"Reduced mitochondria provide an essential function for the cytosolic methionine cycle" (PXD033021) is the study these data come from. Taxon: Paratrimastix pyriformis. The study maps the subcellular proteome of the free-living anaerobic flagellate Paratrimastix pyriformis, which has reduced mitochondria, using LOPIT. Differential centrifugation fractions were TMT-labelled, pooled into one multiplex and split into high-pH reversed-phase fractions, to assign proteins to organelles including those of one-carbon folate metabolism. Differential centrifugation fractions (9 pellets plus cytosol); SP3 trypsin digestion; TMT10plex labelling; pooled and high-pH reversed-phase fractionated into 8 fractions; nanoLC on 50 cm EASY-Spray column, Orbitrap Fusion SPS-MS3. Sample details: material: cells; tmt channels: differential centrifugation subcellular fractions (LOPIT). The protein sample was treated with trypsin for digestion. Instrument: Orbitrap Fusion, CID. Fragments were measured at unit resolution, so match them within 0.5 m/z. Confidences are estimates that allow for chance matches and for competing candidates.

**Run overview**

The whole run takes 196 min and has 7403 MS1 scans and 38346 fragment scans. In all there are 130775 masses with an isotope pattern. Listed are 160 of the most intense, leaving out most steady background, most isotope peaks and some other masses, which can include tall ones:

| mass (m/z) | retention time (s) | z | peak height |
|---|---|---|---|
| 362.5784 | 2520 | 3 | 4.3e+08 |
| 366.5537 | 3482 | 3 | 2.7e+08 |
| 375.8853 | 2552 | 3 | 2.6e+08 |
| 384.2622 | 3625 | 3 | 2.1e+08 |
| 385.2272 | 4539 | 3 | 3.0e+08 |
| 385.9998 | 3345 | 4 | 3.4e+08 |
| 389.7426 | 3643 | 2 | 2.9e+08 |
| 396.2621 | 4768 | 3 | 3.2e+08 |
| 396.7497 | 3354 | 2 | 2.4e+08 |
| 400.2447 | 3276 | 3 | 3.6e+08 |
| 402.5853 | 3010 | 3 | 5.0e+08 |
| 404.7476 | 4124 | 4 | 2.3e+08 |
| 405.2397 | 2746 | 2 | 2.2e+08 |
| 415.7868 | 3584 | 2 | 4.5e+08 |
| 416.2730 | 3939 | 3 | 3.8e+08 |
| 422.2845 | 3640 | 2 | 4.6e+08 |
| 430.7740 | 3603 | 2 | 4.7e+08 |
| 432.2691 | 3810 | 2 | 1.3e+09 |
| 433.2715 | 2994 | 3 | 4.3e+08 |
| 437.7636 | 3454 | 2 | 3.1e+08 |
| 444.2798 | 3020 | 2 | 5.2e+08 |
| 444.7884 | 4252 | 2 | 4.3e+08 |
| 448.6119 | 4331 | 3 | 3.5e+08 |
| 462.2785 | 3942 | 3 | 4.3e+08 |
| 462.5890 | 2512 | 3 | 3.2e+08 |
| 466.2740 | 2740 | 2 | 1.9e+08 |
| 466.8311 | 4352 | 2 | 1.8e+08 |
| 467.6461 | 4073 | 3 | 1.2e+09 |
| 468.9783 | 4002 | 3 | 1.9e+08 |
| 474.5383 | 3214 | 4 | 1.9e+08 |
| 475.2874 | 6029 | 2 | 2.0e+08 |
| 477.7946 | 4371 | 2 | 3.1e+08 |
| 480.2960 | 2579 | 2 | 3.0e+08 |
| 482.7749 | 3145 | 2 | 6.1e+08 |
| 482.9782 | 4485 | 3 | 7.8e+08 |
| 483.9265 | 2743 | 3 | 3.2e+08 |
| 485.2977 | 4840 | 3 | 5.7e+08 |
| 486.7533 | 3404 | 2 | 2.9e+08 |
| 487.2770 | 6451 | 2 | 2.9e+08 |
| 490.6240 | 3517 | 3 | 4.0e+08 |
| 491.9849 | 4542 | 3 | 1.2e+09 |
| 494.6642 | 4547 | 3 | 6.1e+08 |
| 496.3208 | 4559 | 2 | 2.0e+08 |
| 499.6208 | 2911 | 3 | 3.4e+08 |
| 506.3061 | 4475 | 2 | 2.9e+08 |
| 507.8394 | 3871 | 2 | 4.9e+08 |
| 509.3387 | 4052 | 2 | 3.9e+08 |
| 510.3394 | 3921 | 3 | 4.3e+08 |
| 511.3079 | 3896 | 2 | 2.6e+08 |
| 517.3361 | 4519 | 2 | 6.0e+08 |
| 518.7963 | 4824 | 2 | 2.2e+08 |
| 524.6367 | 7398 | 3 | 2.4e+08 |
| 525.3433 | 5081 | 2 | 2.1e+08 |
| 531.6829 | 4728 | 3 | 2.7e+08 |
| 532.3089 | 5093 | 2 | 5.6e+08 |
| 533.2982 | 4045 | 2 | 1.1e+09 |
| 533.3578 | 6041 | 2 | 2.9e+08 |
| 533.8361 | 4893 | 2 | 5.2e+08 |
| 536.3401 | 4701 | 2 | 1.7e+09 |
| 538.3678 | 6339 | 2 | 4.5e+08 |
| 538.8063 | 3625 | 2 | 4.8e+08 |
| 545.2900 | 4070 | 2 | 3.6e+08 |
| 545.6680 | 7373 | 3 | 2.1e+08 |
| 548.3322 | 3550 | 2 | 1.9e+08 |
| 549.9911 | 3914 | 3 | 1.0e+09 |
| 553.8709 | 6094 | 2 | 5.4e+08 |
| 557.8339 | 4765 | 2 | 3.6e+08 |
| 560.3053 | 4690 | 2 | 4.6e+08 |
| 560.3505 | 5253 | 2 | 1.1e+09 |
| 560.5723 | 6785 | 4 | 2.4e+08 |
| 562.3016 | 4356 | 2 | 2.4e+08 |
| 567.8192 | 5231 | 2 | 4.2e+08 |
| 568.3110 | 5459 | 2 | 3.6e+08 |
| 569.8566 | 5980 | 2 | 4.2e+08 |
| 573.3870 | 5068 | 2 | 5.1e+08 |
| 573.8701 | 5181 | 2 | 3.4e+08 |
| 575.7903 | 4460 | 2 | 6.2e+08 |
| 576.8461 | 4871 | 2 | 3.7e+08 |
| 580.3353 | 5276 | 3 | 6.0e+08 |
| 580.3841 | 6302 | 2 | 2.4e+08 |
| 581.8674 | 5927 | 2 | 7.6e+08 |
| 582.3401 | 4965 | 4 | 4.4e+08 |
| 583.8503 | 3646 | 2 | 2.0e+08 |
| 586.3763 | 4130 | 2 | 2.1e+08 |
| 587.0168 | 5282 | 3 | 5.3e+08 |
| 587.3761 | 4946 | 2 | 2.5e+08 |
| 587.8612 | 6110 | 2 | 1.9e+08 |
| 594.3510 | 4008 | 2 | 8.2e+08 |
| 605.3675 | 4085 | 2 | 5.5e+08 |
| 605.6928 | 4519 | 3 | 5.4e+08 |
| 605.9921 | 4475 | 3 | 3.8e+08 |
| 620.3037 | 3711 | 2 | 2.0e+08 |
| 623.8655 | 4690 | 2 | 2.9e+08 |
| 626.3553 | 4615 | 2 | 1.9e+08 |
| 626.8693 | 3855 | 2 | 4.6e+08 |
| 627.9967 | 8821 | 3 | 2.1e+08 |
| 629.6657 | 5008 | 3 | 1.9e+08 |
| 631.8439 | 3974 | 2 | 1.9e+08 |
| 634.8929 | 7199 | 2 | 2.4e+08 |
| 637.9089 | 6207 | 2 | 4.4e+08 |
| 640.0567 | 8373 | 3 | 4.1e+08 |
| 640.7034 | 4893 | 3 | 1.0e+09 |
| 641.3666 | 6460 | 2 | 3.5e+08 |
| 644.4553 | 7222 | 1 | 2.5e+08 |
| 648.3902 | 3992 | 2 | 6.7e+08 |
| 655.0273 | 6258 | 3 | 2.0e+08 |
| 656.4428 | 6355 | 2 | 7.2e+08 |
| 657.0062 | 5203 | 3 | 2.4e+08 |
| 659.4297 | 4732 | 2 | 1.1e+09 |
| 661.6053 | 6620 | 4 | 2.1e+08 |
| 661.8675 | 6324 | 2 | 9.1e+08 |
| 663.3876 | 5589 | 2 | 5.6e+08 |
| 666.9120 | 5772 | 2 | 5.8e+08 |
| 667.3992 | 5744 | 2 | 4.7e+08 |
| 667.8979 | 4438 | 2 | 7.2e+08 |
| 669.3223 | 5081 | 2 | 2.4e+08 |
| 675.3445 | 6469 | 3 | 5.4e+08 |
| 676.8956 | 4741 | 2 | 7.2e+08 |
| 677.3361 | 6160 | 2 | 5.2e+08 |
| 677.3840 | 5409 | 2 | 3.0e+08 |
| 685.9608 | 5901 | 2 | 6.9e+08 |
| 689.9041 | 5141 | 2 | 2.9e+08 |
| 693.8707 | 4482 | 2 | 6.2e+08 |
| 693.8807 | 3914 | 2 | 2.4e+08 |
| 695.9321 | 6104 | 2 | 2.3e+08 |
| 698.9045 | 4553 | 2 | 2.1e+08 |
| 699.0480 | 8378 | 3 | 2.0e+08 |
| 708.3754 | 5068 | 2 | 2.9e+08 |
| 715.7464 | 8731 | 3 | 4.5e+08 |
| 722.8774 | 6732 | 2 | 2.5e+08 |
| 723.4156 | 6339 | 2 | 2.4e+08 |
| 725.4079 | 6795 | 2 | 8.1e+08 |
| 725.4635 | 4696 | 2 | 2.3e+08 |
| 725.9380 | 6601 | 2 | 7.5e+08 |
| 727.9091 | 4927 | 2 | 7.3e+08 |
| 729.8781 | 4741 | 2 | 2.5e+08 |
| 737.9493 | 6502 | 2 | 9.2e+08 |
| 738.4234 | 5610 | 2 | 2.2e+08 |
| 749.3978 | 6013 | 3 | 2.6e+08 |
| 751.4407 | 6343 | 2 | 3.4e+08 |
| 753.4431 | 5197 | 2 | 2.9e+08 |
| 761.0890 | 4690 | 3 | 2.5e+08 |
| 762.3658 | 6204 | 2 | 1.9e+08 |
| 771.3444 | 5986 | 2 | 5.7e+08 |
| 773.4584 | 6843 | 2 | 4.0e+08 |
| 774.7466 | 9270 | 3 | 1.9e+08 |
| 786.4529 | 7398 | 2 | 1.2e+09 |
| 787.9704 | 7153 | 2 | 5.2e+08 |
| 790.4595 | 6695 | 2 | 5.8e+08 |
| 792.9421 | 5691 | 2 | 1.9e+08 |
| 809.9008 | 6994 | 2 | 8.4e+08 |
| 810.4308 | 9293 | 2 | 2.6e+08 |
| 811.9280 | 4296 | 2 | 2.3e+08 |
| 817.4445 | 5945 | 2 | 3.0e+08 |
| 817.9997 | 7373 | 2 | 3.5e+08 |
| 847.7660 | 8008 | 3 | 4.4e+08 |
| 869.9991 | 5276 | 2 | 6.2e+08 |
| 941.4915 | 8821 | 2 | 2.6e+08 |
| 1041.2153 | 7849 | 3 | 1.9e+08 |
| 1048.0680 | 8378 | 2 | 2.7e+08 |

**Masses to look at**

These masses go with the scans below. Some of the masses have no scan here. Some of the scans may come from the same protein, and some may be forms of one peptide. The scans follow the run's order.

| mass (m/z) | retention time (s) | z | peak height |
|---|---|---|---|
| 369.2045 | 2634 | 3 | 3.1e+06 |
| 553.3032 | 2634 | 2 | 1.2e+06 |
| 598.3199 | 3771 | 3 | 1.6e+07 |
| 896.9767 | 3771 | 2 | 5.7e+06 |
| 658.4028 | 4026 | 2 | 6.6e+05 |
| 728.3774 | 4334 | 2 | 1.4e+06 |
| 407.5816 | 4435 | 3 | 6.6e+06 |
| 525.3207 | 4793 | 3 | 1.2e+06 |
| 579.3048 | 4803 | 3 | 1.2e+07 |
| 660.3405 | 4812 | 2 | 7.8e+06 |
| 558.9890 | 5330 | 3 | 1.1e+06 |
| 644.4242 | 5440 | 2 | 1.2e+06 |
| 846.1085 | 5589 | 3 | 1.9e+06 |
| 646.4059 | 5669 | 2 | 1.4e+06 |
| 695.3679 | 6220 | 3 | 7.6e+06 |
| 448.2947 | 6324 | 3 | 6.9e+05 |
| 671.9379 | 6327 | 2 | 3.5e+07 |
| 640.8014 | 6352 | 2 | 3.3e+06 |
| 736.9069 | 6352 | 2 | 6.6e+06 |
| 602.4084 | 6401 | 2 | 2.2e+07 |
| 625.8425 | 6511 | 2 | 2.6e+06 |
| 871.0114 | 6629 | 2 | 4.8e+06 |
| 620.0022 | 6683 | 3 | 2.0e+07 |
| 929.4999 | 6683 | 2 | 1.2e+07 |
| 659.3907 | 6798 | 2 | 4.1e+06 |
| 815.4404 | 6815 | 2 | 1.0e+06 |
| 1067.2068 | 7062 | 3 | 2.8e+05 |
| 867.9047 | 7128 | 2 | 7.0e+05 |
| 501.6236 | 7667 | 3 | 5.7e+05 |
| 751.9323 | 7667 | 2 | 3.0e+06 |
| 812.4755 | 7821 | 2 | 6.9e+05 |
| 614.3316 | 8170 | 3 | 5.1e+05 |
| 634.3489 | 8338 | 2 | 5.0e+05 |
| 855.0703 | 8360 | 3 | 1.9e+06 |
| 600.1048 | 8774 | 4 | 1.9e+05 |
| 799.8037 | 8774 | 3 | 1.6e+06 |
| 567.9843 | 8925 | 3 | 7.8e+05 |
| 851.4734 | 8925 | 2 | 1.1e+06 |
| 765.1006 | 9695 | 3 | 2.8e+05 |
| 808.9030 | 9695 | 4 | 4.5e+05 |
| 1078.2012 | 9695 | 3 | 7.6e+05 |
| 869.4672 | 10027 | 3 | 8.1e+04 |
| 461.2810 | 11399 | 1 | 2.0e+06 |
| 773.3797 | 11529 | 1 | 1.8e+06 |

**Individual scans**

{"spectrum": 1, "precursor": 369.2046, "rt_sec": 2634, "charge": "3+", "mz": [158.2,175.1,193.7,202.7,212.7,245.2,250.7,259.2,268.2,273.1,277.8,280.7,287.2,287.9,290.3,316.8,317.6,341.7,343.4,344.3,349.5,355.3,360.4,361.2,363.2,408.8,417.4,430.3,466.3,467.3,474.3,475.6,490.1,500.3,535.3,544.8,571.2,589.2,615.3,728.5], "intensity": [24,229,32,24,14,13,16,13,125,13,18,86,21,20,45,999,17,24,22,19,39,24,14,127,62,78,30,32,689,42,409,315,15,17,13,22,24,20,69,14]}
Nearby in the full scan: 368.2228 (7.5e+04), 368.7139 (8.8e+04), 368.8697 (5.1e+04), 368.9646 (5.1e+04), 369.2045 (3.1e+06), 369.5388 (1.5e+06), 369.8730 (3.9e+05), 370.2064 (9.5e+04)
Putative peptide: (tmt)-RMDLADR 99%
What each peak is: 158.2 y1-NH3, 175.1 y1, 193.7 b1^2, 290.3 y2, 316.8 b3^2, 361.2 y3, 408.8 b5^2, 466.3 b6^2, 474.3 y4, 615.3 b3-NH3

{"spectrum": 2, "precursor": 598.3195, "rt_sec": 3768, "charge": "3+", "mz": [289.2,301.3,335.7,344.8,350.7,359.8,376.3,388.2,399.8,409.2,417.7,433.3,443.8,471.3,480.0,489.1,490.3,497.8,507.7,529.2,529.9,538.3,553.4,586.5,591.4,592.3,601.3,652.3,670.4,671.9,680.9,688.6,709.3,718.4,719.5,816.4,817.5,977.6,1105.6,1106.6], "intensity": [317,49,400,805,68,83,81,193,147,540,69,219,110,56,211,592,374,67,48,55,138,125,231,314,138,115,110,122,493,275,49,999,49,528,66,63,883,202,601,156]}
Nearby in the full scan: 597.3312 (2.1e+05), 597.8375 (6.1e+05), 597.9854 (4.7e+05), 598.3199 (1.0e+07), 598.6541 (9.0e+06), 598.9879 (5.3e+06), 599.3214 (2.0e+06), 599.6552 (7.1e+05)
Putative peptide: (tmt)-C(cam)QTVVC(cam)QPTGGK(tmt) 99%
What each peak is: 344.8 y5^2, 359.8 b4^2, 376.3 y1, 399.8 y6-H2O^2, 409.2 y6^2, 433.3 y2, 489.1 y7^2, 538.3 y8^2, 553.4 b7^2, 591.4 y4, 601.3 b3-H2O, 652.3 b9^2, 670.4 y5-H2O, 671.9 b10-H2O^2, 680.9 b10^2, 688.6 y5, 709.3 b11^2, 718.4 b4, 719.5 b4 iso1, 816.4 y6, 817.5 b5, 977.6 b6, 1105.6 b7, 1106.6 b7 iso1

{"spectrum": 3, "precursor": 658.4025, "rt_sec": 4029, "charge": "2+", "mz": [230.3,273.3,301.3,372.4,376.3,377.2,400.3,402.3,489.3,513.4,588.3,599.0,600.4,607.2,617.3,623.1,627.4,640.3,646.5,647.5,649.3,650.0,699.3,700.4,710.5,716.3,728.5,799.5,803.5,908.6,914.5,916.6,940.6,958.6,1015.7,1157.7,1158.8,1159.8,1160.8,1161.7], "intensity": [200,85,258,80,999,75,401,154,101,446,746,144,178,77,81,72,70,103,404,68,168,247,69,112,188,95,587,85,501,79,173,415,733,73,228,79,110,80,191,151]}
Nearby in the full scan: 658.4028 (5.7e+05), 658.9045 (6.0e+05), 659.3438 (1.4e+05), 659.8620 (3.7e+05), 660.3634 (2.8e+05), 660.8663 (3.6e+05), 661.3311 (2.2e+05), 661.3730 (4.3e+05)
Putative peptide: (tmt)-AVISQPDK(tmt) 99%
What each peak is: 273.3 a1, 301.3 b1, 372.4 a2, 376.3 y1, 377.2 y1 iso1, 400.3 b2, 402.3 y5^2, 513.4 b3, 588.3 y3, 600.4 b4, 649.3 precursor-H2O^2, 699.3 y4-NH3, 710.5 b5-H2O, 716.3 y4, 728.5 b5, 803.5 y5, 916.6 y6, 940.6 b7, 1015.7 y7

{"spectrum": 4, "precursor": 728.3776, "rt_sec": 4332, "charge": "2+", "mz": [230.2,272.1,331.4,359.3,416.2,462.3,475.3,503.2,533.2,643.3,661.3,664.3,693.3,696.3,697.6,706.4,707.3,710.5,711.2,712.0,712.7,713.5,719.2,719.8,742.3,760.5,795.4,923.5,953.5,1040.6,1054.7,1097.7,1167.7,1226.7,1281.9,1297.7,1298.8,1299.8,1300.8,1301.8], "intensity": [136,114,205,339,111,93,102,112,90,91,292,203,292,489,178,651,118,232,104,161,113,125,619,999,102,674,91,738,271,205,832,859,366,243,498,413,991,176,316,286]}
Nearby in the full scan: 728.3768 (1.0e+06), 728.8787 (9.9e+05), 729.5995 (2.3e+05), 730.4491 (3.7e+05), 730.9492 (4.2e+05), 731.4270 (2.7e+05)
Putative peptide: (tmt)-EGSGTVYMINR 99%
What each peak is: 331.4 a1, 359.3 b1, 416.2 b2, 475.3 a3, 503.2 b3, 533.2 y4, 643.3 b5-H2O, 661.3 b5, 696.3 y5, 719.8 precursor-H2O^2, 742.3 b6-H2O, 760.5 b6, 795.4 y6, 923.5 b7, 953.5 y8, 1040.6 y9, 1054.7 b8, 1097.7 y10, 1167.7 b9, 1281.9 b10

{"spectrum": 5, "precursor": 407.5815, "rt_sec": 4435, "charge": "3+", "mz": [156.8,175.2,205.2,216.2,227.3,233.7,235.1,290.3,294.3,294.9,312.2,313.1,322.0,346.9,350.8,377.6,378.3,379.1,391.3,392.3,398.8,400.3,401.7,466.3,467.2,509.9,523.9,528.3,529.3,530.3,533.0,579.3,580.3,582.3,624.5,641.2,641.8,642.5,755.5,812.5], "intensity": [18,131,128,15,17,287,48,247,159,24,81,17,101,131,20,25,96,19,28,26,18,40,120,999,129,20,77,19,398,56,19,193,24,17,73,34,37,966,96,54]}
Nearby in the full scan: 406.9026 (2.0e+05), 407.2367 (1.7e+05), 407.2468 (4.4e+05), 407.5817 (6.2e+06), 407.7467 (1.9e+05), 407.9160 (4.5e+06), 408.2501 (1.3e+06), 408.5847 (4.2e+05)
Putative peptide: (tmt)-VAELLGPHR 99%
What each peak is: 175.2 y1, 205.2 y3^2, 233.7 y4^2, 290.3 y5^2, 294.3 y2-H2O, 312.2 y2, 322.0 b4^2, 346.9 y6^2, 378.3 b5^2, 391.3 y3-H2O, 400.3 b2, 401.7 precursor-H2O^3, 466.3 y4, 467.2 y4 iso1, 523.9 b8^2, 529.3 b3, 530.3 b3 iso1, 579.3 y5, 580.3 y5 iso1, 624.5 b4-H2O, 642.5 b4, 755.5 b5, 812.5 b6

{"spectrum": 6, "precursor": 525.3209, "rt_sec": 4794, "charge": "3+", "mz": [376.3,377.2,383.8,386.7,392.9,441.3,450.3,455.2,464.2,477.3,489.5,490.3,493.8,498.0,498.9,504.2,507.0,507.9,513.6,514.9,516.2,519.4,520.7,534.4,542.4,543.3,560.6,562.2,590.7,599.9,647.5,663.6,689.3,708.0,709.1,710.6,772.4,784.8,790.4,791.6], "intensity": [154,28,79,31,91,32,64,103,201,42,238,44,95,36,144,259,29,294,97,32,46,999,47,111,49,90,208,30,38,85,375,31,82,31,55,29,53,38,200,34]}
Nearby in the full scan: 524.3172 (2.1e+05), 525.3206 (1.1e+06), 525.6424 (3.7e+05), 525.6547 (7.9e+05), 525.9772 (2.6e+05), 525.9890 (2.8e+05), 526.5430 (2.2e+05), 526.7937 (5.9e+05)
Putative peptide: (tmt)-ALQFTHSALK(tmt) 99%
What each peak is: 376.3 y1, 377.2 y1 iso1, 392.9 y5^2, 464.2 b6^2, 489.5 y2, 490.3 y2 iso1, 498.9 b7-H2O^2, 507.9 b7^2 or y7-H2O^2, 519.4 precursor-H2O^3, 534.4 b8-H2O^2, 542.4 b3, 543.3 b8^2 or y3-NH3, 560.6 y3, 599.9 b9^2, 647.5 y4, 689.3 b4, 790.4 b5, 791.6 b5 iso1

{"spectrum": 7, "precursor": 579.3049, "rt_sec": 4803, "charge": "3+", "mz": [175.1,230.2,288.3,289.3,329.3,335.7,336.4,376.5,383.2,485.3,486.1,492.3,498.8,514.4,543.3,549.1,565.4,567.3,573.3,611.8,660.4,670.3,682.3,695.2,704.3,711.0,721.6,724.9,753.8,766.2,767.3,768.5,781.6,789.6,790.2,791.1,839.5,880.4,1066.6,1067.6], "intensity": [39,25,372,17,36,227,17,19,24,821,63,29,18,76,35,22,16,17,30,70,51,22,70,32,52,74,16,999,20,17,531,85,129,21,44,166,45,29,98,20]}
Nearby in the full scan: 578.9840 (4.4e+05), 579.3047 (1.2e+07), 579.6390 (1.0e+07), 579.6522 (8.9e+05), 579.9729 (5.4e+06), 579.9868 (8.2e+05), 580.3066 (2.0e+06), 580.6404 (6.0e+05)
Putative peptide: (tmt)-VYC(cam)DLADRPELR 99%
What each peak is: 175.1 y1, 288.3 y2, 329.3 b1, 335.7 y5^2, 485.3 y8^2, 492.3 b2, 514.4 y4, 611.8 b8^2, 660.4 b9^2, 670.3 y5, 704.3 y11^2, 724.9 b10^2, 767.3 b4, 768.5 b4 iso1, 781.6 b11^2, 839.5 y7-NH3, 880.4 b5, 1066.6 b7, 1067.6 b7 iso1

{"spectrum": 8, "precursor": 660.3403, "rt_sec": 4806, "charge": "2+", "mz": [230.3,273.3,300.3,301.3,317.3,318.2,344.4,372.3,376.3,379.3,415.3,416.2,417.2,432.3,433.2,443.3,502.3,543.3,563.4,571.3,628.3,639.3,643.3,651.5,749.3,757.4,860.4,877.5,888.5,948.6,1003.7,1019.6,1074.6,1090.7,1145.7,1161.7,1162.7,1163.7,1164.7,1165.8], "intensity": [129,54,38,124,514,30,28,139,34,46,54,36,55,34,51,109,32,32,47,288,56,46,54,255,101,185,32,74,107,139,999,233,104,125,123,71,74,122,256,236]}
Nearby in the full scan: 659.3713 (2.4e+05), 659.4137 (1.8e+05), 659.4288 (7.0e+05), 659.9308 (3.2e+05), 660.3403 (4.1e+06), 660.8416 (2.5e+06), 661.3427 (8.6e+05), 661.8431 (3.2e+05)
Putative peptide: (tmt)-AAAQWMDAAR 99%
What each peak is: 273.3 a1, 300.3 y3-NH3, 301.3 b1, 317.3 y3, 344.4 a2, 372.3 b2, 432.3 y4, 443.3 b3, 543.3 a4, 563.4 y5, 571.3 b4, 651.5 precursor-H2O^2, 749.3 y6, 757.4 b5, 877.5 y7, 888.5 b6, 948.6 y8, 1003.7 b7, 1019.6 y9, 1074.6 b8, 1145.7 b9

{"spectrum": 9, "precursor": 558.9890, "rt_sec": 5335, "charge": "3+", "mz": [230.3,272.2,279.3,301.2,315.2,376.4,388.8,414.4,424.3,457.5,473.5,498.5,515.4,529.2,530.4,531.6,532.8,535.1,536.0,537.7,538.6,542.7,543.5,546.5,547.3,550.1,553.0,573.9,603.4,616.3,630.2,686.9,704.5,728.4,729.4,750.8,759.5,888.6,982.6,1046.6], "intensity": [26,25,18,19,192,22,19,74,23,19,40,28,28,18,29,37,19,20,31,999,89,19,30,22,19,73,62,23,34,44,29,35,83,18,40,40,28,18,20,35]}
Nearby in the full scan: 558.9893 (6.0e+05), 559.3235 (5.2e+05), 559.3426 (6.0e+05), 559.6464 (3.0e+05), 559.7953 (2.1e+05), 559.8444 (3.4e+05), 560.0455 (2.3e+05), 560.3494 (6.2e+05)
Putative peptide: (tmt)-RQDM(ox)AVLSLLQR 99%
What each peak is: 315.2 b3^2, 424.3 b5^2, 530.4 b7^2, 553.0 precursor-H2O^3, 573.9 b8^2, 616.3 y5, 630.2 b9^2, 686.9 b10^2, 729.4 y6, 750.8 b11^2, 1046.6 y9

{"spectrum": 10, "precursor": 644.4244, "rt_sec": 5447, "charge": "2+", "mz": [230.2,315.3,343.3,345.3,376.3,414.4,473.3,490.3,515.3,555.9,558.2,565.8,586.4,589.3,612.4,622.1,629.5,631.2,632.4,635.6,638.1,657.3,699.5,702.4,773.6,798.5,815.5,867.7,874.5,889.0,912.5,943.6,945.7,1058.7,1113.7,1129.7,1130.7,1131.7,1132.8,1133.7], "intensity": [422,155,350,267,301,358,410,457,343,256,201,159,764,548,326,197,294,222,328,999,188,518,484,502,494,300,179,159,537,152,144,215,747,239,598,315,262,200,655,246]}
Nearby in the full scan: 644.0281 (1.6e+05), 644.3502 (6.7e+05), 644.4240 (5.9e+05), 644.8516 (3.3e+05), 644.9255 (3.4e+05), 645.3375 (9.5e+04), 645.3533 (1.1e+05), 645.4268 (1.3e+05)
Putative peptide: (tmt)-LATAIVNK(tmt) 99%
What each peak is: 315.3 a1, 343.3 b1, 376.3 y1, 414.4 b2, 473.3 y7^2 or y2-NH3, 490.3 y2, 515.3 b3, 586.4 b4, 589.3 y3, 635.6 precursor-H2O^2, 699.5 b5, 702.4 y4, 773.6 y5, 798.5 b6, 874.5 y6, 912.5 b7, 945.7 y7

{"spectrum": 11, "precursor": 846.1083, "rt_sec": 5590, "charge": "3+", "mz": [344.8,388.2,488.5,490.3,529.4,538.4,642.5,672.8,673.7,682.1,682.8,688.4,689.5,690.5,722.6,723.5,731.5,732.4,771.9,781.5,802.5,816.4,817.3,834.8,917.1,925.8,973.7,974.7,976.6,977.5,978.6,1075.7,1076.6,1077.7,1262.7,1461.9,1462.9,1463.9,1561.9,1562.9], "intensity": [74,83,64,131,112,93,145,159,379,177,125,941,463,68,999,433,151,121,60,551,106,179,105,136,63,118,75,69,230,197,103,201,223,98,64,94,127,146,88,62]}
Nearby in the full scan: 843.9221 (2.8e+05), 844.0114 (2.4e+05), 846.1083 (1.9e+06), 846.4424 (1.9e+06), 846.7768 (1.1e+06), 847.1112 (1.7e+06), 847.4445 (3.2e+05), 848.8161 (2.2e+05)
Against scan 2, the neutral mass is about 743.37 Da heavier. The peaks in common include that scan's y5, y5^2, y6 and y8^2. Moved by the same mass, divided by the ion's charge: that scan's b4 to 1461.9 (b11 here), b4^2 to 731.5 (b11^2 here).
Putative peptide: (tmt)-TVVLC(cam)GNC(cam)QTVVC(cam)QPTGGK(tmt) 99%
What each peak is: 344.8 y5^2, 490.3 y3, 529.4 b3, 538.4 y8^2, 642.5 b4, 672.8 b10-H2O^2, 682.1 b10^2, 688.4 y5, 689.5 y5 iso1, 722.6 b11-H2O^2, 731.5 b11^2, 771.9 b12-H2O^2, 802.5 b5, 816.4 y6, 817.3 y6 iso1, 976.6 y7, 1075.7 y8, 1461.9 b11

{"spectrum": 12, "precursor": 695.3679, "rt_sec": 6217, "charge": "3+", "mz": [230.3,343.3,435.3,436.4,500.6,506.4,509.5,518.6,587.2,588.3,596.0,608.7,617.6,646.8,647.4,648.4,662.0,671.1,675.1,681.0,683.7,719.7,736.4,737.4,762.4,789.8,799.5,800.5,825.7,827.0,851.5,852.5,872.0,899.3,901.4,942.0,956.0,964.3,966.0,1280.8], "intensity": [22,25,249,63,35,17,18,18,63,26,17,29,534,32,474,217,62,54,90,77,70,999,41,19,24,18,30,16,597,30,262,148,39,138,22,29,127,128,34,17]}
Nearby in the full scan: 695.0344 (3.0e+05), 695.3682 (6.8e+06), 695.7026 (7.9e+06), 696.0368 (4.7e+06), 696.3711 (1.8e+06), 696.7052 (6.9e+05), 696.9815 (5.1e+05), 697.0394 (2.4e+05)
Putative peptide: (tmt)-LYTEDTTLRDPDFIR 99%
What each peak is: 343.3 b1, 435.3 y3, 436.4 y3 iso1, 506.4 b2, 617.6 y10^2, 647.4 y5, 648.4 y5 iso1, 662.0 b9^2, 675.1 y11^2, 719.7 b10^2, 736.4 b4, 737.4 b4 iso1, 762.4 y6, 825.7 b12^2, 851.5 b5, 852.5 b5 iso1, 899.3 b13^2, 901.4 y7-NH3

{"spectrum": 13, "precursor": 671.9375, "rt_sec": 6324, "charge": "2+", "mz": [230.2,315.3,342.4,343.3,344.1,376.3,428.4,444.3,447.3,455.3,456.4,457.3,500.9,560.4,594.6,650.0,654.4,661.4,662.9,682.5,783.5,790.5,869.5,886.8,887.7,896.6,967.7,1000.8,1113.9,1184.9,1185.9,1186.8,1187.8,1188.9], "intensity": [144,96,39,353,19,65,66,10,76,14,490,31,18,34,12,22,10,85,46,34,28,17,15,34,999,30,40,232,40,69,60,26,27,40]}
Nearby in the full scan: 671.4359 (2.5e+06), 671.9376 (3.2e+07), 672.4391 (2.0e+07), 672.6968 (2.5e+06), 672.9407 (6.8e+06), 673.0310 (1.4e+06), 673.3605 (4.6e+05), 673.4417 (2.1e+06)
Putative peptide: (tmt)-IIPETLAK(tmt) 99%
What each peak is: 315.3 a1, 343.3 b1, 376.3 y1, 428.4 a2, 447.3 y2, 456.4 b2, 457.3 b2 iso1, 560.4 y3, 661.4 y4, 662.9 precursor-H2O^2, 682.5 b4, 783.5 b5, 790.5 y5, 887.7 y6, 896.6 b6, 967.7 b7, 1000.8 y7

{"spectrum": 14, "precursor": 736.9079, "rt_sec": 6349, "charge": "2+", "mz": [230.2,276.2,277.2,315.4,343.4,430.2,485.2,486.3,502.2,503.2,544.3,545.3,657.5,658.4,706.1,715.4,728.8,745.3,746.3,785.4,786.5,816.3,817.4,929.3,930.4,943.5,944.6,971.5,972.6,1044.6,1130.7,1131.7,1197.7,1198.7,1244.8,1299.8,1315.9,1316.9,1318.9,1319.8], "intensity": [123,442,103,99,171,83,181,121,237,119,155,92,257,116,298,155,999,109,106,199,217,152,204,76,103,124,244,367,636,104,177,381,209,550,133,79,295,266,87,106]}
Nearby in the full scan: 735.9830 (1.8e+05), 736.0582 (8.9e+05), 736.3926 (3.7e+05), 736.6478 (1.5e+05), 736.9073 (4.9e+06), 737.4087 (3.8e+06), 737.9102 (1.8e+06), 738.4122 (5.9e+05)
Putative peptide: (tmt)-LSNLAGWPETR 99%
What each peak is: 276.2 y2, 315.4 a1, 343.4 b1, 430.2 b2, 485.2 y4-NH3, 502.2 y4, 544.3 b3, 657.5 b4, 658.4 b4 iso1, 745.3 y6, 785.4 b6, 816.3 y7, 929.3 y8, 971.5 b7, 1130.7 y10, 1197.7 b9

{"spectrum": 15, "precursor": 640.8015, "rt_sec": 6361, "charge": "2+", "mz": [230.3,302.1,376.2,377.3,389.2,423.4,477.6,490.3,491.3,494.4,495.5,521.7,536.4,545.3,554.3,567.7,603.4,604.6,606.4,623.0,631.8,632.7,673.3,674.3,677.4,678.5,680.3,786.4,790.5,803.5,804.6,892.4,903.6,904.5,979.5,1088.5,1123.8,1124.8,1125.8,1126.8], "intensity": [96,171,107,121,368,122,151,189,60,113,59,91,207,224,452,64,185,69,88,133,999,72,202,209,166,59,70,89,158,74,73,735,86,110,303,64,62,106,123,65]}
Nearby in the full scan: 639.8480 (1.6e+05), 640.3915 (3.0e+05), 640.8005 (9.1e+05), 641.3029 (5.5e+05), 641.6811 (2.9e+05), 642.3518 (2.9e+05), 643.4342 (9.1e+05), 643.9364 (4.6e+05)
Putative peptide: (ac)-MQSPDSGFTIR 99%
What each peak is: 302.1 b2, 389.2 y3, 490.3 y9^2, 536.4 y4, 545.3 y10-H2O^2, 554.3 y10^2, 631.8 precursor-H2O^2, 680.3 y6, 892.4 y8, 979.5 y9, 1088.5 b10-H2O

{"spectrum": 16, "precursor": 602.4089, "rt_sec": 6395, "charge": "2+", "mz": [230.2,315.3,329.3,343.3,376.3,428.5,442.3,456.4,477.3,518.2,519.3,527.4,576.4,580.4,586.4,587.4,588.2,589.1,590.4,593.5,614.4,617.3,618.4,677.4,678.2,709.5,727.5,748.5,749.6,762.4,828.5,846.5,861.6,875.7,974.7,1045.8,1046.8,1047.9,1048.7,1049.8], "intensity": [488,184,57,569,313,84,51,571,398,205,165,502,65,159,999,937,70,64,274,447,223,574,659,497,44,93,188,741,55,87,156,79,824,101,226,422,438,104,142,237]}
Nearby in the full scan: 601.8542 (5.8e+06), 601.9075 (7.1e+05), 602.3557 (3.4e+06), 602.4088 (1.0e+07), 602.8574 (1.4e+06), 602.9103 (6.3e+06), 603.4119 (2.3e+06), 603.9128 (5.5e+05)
Putative peptide: (tmt)-LLASLTK(tmt) 99%
What each peak is: 315.3 a1, 343.3 b1, 376.3 y1, 428.5 a2, 456.4 b2, 477.3 y2, 527.4 b3, 590.4 y3, 593.5 precursor-H2O^2, 614.4 b4, 677.4 y4, 709.5 b5-H2O, 727.5 b5, 748.5 y5, 749.6 y5 iso1, 828.5 b6, 861.6 y6

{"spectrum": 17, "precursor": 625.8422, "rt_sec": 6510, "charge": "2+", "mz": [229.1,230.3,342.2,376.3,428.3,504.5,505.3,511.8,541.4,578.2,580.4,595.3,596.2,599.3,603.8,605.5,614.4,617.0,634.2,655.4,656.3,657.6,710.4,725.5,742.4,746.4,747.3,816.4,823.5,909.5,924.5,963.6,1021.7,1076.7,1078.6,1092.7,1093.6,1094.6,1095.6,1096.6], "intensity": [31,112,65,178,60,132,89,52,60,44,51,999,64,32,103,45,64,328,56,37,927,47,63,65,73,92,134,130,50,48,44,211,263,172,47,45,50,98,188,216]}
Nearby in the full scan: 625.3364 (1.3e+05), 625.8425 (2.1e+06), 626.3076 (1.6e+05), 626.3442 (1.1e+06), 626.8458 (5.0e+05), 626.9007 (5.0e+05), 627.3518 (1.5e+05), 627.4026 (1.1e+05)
Putative peptide: (tmt)-PTLDC(cam)FLR 99%
What each peak is: 428.3 b2, 541.4 b3, 578.2 y4-NH3, 595.3 y4, 596.2 y4 iso1, 617.0 precursor-H2O^2, 656.3 b4, 710.4 y5, 816.4 b5, 823.5 y6, 924.5 y7, 963.6 b6, 1076.7 b7

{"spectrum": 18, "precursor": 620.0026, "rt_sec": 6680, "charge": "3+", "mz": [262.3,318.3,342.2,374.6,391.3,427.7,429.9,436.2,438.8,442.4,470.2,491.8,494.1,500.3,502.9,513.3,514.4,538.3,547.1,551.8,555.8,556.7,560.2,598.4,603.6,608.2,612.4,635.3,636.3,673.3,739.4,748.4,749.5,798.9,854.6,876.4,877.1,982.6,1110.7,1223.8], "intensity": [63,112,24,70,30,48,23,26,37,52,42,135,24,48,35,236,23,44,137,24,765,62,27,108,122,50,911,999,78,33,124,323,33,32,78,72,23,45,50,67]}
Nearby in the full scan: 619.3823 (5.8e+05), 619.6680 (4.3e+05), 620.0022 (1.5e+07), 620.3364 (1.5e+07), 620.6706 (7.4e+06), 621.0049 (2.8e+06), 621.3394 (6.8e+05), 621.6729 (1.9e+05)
Putative peptide: (tmt)-IVAPEDQQLPFESR 99%
What each peak is: 262.3 y2, 318.3 y5^2, 391.3 y3, 429.9 y7-H2O^2, 438.8 y7^2, 442.4 b2, 491.8 b7^2, 502.9 y8^2, 513.3 b3, 514.4 b3 iso1, 538.3 y4, 547.1 b8-H2O^2, 555.8 b8^2, 560.2 y9^2, 603.6 b9-H2O^2, 612.4 b9^2, 635.3 y5, 636.3 y5 iso1, 673.3 y11^2, 739.4 b5, 748.4 y6, 749.5 y6 iso1, 798.9 b12^2, 854.6 b6, 876.4 y7, 982.6 b7, 1110.7 b8, 1223.8 b9

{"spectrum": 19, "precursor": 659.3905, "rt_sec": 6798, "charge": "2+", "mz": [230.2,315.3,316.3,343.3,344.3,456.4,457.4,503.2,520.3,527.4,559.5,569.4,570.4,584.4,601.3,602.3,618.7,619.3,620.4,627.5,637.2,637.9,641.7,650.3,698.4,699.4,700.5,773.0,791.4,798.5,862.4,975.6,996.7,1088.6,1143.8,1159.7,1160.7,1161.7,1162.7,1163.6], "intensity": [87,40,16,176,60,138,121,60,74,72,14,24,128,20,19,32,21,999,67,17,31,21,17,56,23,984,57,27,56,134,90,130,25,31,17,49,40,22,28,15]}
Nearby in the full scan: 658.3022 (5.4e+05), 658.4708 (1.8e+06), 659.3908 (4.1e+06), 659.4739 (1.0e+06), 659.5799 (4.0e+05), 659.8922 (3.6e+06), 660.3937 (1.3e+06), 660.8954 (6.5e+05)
Putative peptide: (tmt)-LLAGDVPTFR 99%
What each peak is: 315.3 a1, 343.3 b1, 456.4 b2, 520.3 y4, 527.4 b3, 584.4 b4, 602.3 y5-NH3, 619.3 y5, 620.4 y5 iso1, 650.3 precursor-H2O^2, 699.4 b5, 700.5 b5 iso1, 791.4 y7, 798.5 b6, 862.4 y8, 975.6 y9, 996.7 b8

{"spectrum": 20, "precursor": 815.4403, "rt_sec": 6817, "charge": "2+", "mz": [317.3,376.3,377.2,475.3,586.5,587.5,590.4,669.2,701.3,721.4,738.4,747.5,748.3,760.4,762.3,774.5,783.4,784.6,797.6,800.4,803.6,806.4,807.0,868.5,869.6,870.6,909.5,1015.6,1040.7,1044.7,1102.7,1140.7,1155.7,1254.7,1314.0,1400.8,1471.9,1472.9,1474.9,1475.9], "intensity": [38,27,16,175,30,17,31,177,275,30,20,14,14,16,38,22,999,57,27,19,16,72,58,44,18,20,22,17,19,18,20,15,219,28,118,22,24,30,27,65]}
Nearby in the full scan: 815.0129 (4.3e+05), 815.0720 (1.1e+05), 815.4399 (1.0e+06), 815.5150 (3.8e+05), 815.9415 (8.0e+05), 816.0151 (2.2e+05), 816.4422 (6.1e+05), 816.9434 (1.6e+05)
Putative peptide: (tmt)-SPNSFFMDVK(tmt) 99%
What each peak is: 317.3 b1, 376.3 y1, 475.3 y2, 590.4 y3, 721.4 y4, 762.3 b5, 806.4 precursor-H2O^2, 868.5 y5, 869.6 y5 iso1, 909.5 b6, 1015.6 y6, 1102.7 y7, 1155.7 b8, 1254.7 b9

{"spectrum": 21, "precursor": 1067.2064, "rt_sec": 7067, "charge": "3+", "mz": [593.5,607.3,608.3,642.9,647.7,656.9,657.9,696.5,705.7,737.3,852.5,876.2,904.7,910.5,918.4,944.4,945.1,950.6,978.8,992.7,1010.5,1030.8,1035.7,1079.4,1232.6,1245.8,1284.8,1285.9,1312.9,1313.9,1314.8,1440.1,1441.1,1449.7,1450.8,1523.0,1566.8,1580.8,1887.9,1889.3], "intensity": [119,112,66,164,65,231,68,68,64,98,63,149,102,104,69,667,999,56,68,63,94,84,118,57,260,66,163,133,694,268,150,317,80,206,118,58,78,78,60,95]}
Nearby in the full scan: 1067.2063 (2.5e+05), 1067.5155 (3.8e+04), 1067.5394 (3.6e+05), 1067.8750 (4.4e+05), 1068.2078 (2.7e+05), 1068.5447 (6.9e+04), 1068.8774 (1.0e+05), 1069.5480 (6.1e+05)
Putative peptide: (tmt)-QLRPAAYPSVPPLMGPSENIDNEGDFR 90%
What each peak is: 607.3 b9^2, 656.9 b10^2, 705.7 b11^2, 737.3 y6, 852.5 y7, 876.2 b14^2, 904.7 b15^2, 910.5 y25^3, 944.4 y17^2 or b16-H2O^2, 1079.4 y9, 1232.6 b21^2, 1284.8 a10, 1312.9 b10, 1313.9 b10 iso1, 1440.1 b25^2, 1449.7 y13, 1450.8 y13 iso1, 1580.8 y14, 1887.9 y17

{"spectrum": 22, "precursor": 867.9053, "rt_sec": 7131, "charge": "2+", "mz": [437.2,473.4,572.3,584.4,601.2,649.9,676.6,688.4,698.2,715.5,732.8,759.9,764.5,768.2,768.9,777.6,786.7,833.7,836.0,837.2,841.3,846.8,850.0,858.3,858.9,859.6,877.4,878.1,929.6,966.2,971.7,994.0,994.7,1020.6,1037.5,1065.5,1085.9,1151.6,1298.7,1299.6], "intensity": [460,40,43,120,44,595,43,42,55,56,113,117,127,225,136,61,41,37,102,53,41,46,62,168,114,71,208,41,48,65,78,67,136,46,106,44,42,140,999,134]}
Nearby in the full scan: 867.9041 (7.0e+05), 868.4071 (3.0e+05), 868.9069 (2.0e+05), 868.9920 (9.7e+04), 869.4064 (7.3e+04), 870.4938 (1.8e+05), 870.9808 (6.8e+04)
Putative peptide: (tmt)-NEQYIC(cam)NFPSAY 99%
What each peak is: 437.2 y4, 473.4 b2, 584.4 y5 or b3-NH3, 601.2 b3, 698.2 y6, 764.5 b4, 841.3 y7-NH3, 858.3 y7, 858.9 precursor-H2O^2, 877.4 b5, 1020.6 b6-NH3, 1037.5 b6, 1151.6 b7, 1298.7 b8, 1299.6 b8 iso1

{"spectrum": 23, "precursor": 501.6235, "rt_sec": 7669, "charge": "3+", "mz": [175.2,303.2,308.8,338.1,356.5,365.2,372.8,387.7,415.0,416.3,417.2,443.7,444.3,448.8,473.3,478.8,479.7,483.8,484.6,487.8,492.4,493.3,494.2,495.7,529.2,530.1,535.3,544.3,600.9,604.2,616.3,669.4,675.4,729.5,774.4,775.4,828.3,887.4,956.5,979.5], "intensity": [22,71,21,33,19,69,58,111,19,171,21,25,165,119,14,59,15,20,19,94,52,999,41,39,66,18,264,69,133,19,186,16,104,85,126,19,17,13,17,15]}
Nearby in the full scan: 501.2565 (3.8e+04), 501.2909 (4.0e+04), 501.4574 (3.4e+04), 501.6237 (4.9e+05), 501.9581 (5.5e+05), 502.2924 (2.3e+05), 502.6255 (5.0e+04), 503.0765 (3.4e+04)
Compared with scan 9, this peptide measures about 172.10 Da lighter. Recurring here: scan 9's y5 and y6. Moved by the same mass, divided by the ion's charge: scan 9's b5^2 to 338.1 (b4^2 here), b7^2 to 444.3 (b6^2 here), b8^2 to 487.8 (b7^2 here), b9^2 to 544.3 (b8^2 here), b10^2 to 600.9 (b9^2 here).
Putative peptide: (tmt)-QDMAVLSLLQR 99%
What each peak is: 175.2 y1, 303.2 y2, 308.8 y5^2, 338.1 b4^2, 365.2 y6^2, 387.7 b5^2, 416.3 y3, 417.2 y3 iso1, 444.3 b6^2, 473.3 b2, 478.8 b7-H2O^2, 487.8 b7^2, 495.7 precursor-H2O^3, 529.2 y4, 530.1 y4 iso1, 535.3 b8-H2O^2, 544.3 b8^2, 600.9 b9^2, 616.3 y5, 675.4 b4, 729.5 y6, 774.4 b5, 775.4 b5 iso1

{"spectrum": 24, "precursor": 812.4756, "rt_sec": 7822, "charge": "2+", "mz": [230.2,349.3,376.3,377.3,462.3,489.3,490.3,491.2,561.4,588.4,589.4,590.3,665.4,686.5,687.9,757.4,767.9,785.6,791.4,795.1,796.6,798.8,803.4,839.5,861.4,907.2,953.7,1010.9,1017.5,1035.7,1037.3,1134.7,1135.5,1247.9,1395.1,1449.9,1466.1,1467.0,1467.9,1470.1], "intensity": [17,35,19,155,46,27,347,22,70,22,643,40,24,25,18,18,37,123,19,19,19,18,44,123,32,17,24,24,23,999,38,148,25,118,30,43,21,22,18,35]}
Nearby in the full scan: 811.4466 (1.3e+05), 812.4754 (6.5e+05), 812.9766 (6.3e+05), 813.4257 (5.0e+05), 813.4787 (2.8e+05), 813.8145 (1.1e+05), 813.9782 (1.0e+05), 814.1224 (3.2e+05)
Putative peptide: (tmt)-FLVPVPAGPGLGDR 99%
What each peak is: 349.3 a1, 377.3 b1, 462.3 a2, 490.3 b2, 491.2 b2 iso1, 561.4 a3, 589.4 b3, 590.3 b3 iso1, 686.5 b4, 785.6 b5, 803.4 precursor-H2O^2, 839.5 y9, 953.7 b7, 1010.9 b8, 1017.5 y11-H2O, 1035.7 y11, 1134.7 y12, 1247.9 y13, 1449.9 b13

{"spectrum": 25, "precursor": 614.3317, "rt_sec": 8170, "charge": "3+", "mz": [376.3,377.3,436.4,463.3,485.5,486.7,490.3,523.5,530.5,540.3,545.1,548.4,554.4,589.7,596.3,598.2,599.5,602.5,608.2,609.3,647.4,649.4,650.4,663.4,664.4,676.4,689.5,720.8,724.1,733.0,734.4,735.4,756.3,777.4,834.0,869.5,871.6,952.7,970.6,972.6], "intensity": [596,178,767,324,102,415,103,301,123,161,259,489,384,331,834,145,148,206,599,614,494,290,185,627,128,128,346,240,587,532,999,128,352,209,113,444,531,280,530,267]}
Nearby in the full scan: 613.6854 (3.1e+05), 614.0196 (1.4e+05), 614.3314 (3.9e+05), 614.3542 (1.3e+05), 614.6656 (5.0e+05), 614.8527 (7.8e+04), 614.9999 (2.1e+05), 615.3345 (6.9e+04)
Putative peptide: (tmt)-YTDFLTHADFLLR 99%
What each peak is: 436.4 y7^2, 486.7 y8^2, 548.4 y4, 554.4 b7^2, 589.7 b8^2, 609.3 b3, 647.4 b9^2, 663.4 y5, 664.4 y5 iso1, 720.8 b10^2, 734.4 y6, 735.4 y6 iso1, 756.3 b4, 777.4 b11^2, 834.0 b12^2, 869.5 b5, 871.6 y7, 970.6 b6, 972.6 y8

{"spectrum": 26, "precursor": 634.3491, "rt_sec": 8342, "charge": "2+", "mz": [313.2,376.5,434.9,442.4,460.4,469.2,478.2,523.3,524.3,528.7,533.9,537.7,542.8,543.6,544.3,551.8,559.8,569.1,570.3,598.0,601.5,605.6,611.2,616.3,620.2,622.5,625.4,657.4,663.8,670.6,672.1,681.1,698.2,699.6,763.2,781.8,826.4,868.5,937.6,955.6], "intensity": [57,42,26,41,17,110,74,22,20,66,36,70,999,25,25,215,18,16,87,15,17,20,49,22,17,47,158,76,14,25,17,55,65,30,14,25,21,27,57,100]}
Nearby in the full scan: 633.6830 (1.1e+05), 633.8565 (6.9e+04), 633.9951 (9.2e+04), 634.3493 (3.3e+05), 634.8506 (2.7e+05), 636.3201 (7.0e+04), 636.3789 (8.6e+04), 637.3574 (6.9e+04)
Putative peptide: (tmt)-LVQSPNSFF 99%
What each peak is: 313.2 y2, 442.4 b2, 570.3 b3, 611.2 y5, 625.4 precursor-H2O^2, 657.4 b4, 698.2 y6, 826.4 y7, 868.5 b6, 937.6 b7-H2O, 955.6 b7

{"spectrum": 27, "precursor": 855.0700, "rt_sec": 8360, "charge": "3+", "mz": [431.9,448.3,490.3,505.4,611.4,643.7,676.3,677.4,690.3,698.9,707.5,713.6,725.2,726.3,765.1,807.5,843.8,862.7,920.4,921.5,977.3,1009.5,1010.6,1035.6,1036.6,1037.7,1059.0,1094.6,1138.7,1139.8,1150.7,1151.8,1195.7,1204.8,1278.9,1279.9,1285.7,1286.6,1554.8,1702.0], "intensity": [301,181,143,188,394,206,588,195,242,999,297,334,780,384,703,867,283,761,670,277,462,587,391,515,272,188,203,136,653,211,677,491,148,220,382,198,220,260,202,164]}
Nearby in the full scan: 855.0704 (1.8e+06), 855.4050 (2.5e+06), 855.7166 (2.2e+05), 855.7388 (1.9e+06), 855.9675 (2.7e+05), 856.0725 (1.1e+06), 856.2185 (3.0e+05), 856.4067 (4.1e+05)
Putative peptide: (tmt)-FLGEMIDDQFEFHNYC(cam)LR 99%
What each peak is: 431.9 y6^2, 448.3 y3, 490.3 b2, 505.4 y7^2, 611.4 y4, 643.7 y9^2, 676.3 b4, 677.4 b4 iso1, 707.5 y10^2, 713.6 b10^2, 725.2 y5, 726.3 y5 iso1, 765.1 y11^2, 807.5 b5, 862.7 y6, 920.4 b13^2 or b6, 977.3 b14^2, 1009.5 y7, 1010.6 y7 iso1, 1035.6 b7, 1036.6 b7 iso1, 1138.7 y8 or b16^2, 1150.7 b8, 1151.8 b8 iso1, 1278.9 b9, 1279.9 b9 iso1, 1285.7 y9, 1554.8 b11, 1702.0 b12

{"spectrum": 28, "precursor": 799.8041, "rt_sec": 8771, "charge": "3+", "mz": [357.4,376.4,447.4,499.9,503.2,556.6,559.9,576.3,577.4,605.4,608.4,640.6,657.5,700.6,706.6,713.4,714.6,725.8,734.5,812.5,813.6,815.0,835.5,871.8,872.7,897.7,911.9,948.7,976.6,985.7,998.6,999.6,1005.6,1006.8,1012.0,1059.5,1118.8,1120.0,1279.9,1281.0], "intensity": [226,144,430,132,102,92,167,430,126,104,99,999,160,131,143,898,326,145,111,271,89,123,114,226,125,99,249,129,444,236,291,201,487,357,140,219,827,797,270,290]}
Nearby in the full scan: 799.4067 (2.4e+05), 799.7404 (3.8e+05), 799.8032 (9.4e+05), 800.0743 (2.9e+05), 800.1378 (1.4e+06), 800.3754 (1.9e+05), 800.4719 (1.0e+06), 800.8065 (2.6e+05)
Putative peptide: (tmt)-YLVETLGIPAIWVHEAK(tmt) 99%
What each peak is: 357.4 y4^2, 376.4 y1, 447.4 y2, 499.9 y6^2, 556.6 y7^2, 559.9 b8^2, 576.3 y3, 605.4 b3, 608.4 b9^2, 640.6 y9^2, 700.6 b11^2, 713.4 y4, 714.6 y4 iso1, 725.8 y11^2, 734.5 b4, 812.5 y5, 813.6 y5 iso1, 835.5 b5, 911.9 b14^2, 948.7 b6, 998.6 y6, 999.6 y6 iso1, 1005.6 b7, 1006.8 b7 iso1, 1012.0 b16^2, 1118.8 b8, 1279.9 y9

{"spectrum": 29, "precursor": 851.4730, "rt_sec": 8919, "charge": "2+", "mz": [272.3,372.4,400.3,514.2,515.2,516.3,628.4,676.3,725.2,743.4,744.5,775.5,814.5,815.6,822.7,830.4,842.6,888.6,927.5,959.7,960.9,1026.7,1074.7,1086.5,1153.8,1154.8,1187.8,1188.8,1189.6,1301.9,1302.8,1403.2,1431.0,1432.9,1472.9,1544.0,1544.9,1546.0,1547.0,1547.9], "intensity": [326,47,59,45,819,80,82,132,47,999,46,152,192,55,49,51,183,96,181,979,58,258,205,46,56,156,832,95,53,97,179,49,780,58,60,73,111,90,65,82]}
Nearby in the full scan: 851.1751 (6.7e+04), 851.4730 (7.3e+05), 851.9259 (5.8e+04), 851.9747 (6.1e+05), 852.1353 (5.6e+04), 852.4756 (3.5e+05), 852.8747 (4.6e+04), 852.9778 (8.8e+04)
Putative peptide: (tmt)-GLDLDALVQFEPR 99%
What each peak is: 272.3 y2, 372.4 a2, 400.3 b2, 515.2 b3, 516.3 b3 iso1, 628.4 b4, 676.3 y5, 743.4 b5, 744.5 b5 iso1, 775.5 y6, 814.5 b6, 815.6 b6 iso1, 842.6 precursor-H2O^2, 888.6 y7, 927.5 b7, 959.7 y8, 960.9 y8 iso1, 1026.7 b8, 1074.7 y9, 1154.8 b9, 1187.8 y10, 1188.8 y10 iso1, 1301.9 b10, 1302.8 y11, 1431.0 b11

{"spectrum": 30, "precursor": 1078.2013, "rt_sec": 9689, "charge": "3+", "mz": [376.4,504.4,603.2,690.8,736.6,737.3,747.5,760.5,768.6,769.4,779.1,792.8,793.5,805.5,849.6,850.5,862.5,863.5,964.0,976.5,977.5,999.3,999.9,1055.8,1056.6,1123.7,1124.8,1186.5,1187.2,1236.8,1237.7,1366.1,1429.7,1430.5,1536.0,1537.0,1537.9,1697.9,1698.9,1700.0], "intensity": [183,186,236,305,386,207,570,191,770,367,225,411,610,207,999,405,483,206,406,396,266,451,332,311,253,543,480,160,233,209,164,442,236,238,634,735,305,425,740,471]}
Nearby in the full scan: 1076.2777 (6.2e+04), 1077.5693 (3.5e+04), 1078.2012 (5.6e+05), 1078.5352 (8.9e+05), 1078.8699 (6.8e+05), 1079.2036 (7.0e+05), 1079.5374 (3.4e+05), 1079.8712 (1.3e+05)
Putative peptide: (tmt)-HFFGFTDDDC(cam)LLPMAIFNGSDVQK(tmt) 90%
What each peak is: 376.4 y1, 504.4 y2, 603.2 y3, 736.6 b10^2, 768.6 y12^2, 792.8 b11^2, 805.5 y5, 849.6 b12^2, 862.5 y6, 863.5 y6 iso1, 976.5 y7, 977.5 y7 iso1, 999.3 b15^2, 1055.8 b16^2, 1123.7 y8, 1124.8 y8 iso1, 1186.5 b18^2, 1236.8 y9, 1237.7 y9 iso1, 1536.0 y12, 1537.0 y12 iso1, 1697.9 b12

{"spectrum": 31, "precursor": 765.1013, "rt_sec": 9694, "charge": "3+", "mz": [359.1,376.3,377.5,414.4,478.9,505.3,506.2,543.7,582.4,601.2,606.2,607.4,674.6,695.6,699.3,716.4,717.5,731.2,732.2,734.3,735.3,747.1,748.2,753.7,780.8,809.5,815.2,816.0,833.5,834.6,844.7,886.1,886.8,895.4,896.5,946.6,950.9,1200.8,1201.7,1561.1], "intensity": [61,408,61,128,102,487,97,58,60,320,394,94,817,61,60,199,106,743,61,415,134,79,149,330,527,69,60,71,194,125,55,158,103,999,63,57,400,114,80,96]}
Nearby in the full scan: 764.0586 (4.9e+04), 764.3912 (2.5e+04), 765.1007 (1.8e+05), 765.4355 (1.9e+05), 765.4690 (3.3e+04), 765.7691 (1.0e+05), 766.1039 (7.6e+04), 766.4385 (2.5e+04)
Putative peptide: (tmt)-LAPALNFEDFLVQTEK(tmt) 99%
What each peak is: 376.3 y1, 377.5 y1 iso1, 414.4 b2, 478.9 b7^2, 505.3 y2, 506.2 y2 iso1, 543.7 b8^2, 582.4 b4, 601.2 b9^2, 606.2 y3, 607.4 y3 iso1, 674.6 b10^2, 695.6 b5, 716.4 y4-H2O, 717.5 y4-H2O iso1, 731.2 b11^2, 734.3 y4, 735.3 y4 iso1, 780.8 b12^2, 809.5 b6, 833.5 y5, 834.6 y5 iso1, 844.7 b13^2, 886.1 b14-H2O^2, 895.4 b14^2, 946.6 y6, 950.9 b15-H2O^2, 1200.8 b9, 1201.7 b9 iso1

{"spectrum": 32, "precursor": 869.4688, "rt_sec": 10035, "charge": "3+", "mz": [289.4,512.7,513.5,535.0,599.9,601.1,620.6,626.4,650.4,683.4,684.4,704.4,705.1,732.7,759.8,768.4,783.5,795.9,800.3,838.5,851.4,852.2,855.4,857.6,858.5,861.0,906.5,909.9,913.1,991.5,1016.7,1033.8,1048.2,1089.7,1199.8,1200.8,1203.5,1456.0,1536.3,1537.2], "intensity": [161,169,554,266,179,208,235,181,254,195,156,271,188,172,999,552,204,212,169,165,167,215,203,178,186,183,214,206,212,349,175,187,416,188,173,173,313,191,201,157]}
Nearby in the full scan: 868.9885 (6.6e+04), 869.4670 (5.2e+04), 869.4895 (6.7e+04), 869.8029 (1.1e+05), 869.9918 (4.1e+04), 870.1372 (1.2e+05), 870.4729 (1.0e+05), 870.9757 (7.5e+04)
Putative peptide: none found

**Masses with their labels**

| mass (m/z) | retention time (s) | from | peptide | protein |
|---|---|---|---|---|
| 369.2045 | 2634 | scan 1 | (tmt)-RMDLADR | N-terminal acetyltransferase A complex auxiliary subunit NAA15 (A0ABQ8UAQ7) |
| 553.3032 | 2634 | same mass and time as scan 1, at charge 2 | (tmt)-RMDLADR | N-terminal acetyltransferase A complex auxiliary subunit NAA15 (A0ABQ8UAQ7) |
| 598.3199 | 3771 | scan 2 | (tmt)-C(cam)QTVVC(cam)QPTGGK(tmt) | 40S ribosomal protein S27 (A0ABQ8UUK6) |
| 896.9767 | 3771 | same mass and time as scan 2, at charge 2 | (tmt)-C(cam)QTVVC(cam)QPTGGK(tmt) | 40S ribosomal protein S27 (A0ABQ8UUK6) |
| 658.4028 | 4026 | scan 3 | (tmt)-AVISQPDK(tmt) | Uncharacterized protein (A0ABQ8UER5) |
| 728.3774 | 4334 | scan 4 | (tmt)-EGSGTVYMINR | Oxysterol-binding protein-related protein 8 (A0ABQ8UJ28) |
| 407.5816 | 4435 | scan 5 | (tmt)-VAELLGPHR | N-terminal acetyltransferase A complex auxiliary subunit NAA15 (A0ABQ8UAQ7) |
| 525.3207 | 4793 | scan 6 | (tmt)-ALQFTHSALK(tmt) | Nuclear pore complex protein Nup98-Nup96 (A0ABQ8ULG2) |
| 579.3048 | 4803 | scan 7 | (tmt)-VYC(cam)DLADRPELR | N-terminal acetyltransferase A complex auxiliary subunit NAA15 (A0ABQ8UAQ7) |
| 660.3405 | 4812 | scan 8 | (tmt)-AAAQWMDAAR | N-terminal acetyltransferase A complex auxiliary subunit NAA15 (A0ABQ8UAQ7) |
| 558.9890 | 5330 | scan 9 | (tmt)-RQDM(ox)AVLSLLQR | Calponin-homology (CH) domain-containing protein (A0ABQ8UUW7) |
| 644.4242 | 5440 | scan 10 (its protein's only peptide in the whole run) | (tmt)-LATAIVNK(tmt) | Uncharacterized protein (A0ABQ8UFE4) (rests on one peptide) |
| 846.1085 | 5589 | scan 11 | (tmt)-TVVLC(cam)GNC(cam)QTVVC(cam)QPTGGK(tmt) | 40S ribosomal protein S27 (A0ABQ8UUK6) |
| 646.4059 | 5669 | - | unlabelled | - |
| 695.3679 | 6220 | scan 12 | (tmt)-LYTEDTTLRDPDFIR | ABC3 transporter permease C-terminal domain-containing protein (A0ABQ8UQ25) |
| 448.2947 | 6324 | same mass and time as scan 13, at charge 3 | (tmt)-IIPETLAK(tmt) | Calponin-homology (CH) domain-containing protein (A0ABQ8UUW7) |
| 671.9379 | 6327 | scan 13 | (tmt)-IIPETLAK(tmt) | Calponin-homology (CH) domain-containing protein (A0ABQ8UUW7) |
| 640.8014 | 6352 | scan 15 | (ac)-MQSPDSGFTIR | Calponin-homology (CH) domain-containing protein (A0ABQ8UUW7) |
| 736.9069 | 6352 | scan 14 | (tmt)-LSNLAGWPETR | ABC3 transporter permease C-terminal domain-containing protein (A0ABQ8UQ25) |
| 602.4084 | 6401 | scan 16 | (tmt)-LLASLTK(tmt) | Calponin-homology (CH) domain-containing protein (A0ABQ8UUW7) |
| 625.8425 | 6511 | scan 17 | (tmt)-PTLDC(cam)FLR | N-terminal acetyltransferase A complex auxiliary subunit NAA15 (A0ABQ8UAQ7) |
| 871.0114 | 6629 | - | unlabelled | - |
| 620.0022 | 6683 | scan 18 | (tmt)-IVAPEDQQLPFESR | Oxysterol-binding protein-related protein 8 (A0ABQ8UJ28) |
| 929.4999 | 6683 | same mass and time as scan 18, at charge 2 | (tmt)-IVAPEDQQLPFESR | Oxysterol-binding protein-related protein 8 (A0ABQ8UJ28) |
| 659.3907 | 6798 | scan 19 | (tmt)-LLAGDVPTFR | Nuclear pore complex protein Nup98-Nup96 (A0ABQ8ULG2) |
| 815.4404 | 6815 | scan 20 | (tmt)-SPNSFFMDVK(tmt) | 40S ribosomal protein S27 (A0ABQ8UUK6) |
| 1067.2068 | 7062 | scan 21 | (tmt)-QLRPAAYPSVPPLMGPSENIDNEGDFR | Nuclear pore complex protein Nup98-Nup96 (A0ABQ8ULG2) |
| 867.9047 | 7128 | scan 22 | (tmt)-NEQYIC(cam)NFPSAY | Oxysterol-binding protein-related protein 8 (A0ABQ8UJ28) |
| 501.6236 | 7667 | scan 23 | (tmt)-QDMAVLSLLQR | Calponin-homology (CH) domain-containing protein (A0ABQ8UUW7) |
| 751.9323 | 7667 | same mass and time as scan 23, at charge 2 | (tmt)-QDMAVLSLLQR | Calponin-homology (CH) domain-containing protein (A0ABQ8UUW7) |
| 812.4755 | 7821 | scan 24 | (tmt)-FLVPVPAGPGLGDR | Uncharacterized protein (A0ABQ8UER5) |
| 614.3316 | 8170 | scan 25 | (tmt)-YTDFLTHADFLLR | Oxysterol-binding protein-related protein 8 (A0ABQ8UJ28) |
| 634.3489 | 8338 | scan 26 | (tmt)-LVQSPNSFF | 40S ribosomal protein S27 (A0ABQ8UUK6) |
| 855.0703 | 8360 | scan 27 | (tmt)-FLGEMIDDQFEFHNYC(cam)LR | N-terminal acetyltransferase A complex auxiliary subunit NAA15 (A0ABQ8UAQ7) |
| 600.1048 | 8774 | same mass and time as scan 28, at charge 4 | (tmt)-YLVETLGIPAIWVHEAK(tmt) | Nuclear pore complex protein Nup98-Nup96 (A0ABQ8ULG2) |
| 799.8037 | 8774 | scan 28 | (tmt)-YLVETLGIPAIWVHEAK(tmt) | Nuclear pore complex protein Nup98-Nup96 (A0ABQ8ULG2) |
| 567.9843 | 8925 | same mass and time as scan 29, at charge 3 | (tmt)-GLDLDALVQFEPR | Nuclear pore complex protein Nup98-Nup96 (A0ABQ8ULG2) |
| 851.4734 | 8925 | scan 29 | (tmt)-GLDLDALVQFEPR | Nuclear pore complex protein Nup98-Nup96 (A0ABQ8ULG2) |
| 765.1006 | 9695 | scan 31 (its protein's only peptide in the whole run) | (tmt)-LAPALNFEDFLVQTEK(tmt) | Chromosome segregation in meiosis protein 3 domain-containing protein (A0ABQ8UD83) (rests on one peptide) |
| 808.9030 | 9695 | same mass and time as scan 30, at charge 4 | (tmt)-HFFGFTDDDC(cam)LLPMAIFNGSDVQK(tmt) | Calponin-homology (CH) domain-containing protein (A0ABQ8UUW7) |
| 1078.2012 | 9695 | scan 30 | (tmt)-HFFGFTDDDC(cam)LLPMAIFNGSDVQK(tmt) | Calponin-homology (CH) domain-containing protein (A0ABQ8UUW7) |
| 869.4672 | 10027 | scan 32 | unlabelled | - |
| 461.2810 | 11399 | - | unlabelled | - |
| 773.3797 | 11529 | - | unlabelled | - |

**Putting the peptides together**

- Scans 1, 5, 7, 8, 17 and 27: 6 peptides of N-terminal acetyltransferase A complex auxiliary subunit NAA15 (PAPYR_9584, A0ABQ8UAQ7). These scans cover residues 326-333, 443-459, 531-548, 581-592 and 800-808 of its 982 residues.
- Scans 2, 11, 20 and 26: 4 peptides of 40S ribosomal protein S27 (PAPYR_833, A0ABQ8UUK6). These scans cover residues 28-40 and 56-74 of its 87 residues.
- Scans 3 and 24: 2 peptides of Uncharacterized protein (PAPYR_6587, A0ABQ8UER5). These scans cover residues 352-365 and 417-424 of its 835 residues.
- Scans 4, 18, 22 and 25: 4 peptides of Oxysterol-binding protein-related protein 8 (PAPYR_5827, A0ABQ8UJ28). These scans cover residues 102-114, 220-242 and 378-391 of its 513 residues.
- Scans 6, 19, 21, 28 and 29: 5 peptides of Nuclear pore complex protein Nup98-Nup96 (PAPYR_6845, A0ABQ8ULG2). These scans cover residues 892-918, 1190-1202, 2159-2168, 2381-2397 and 2638-2647 of its 2661 residues.
- Scans 9, 13, 15, 16, 23 and 30: 6 peptides of Calponin-homology (CH) domain-containing protein (PAPYR_2398, A0ABQ8UUW7). These scans cover residues 1-23, 38-45 and 91-121 of its 264 residues.
- Scans 12 and 14: 2 peptides of ABC3 transporter permease C-terminal domain-containing protein (PAPYR_3178, A0ABQ8UQ25). These scans cover residues 364-378 and 696-706 of its 1127 residues.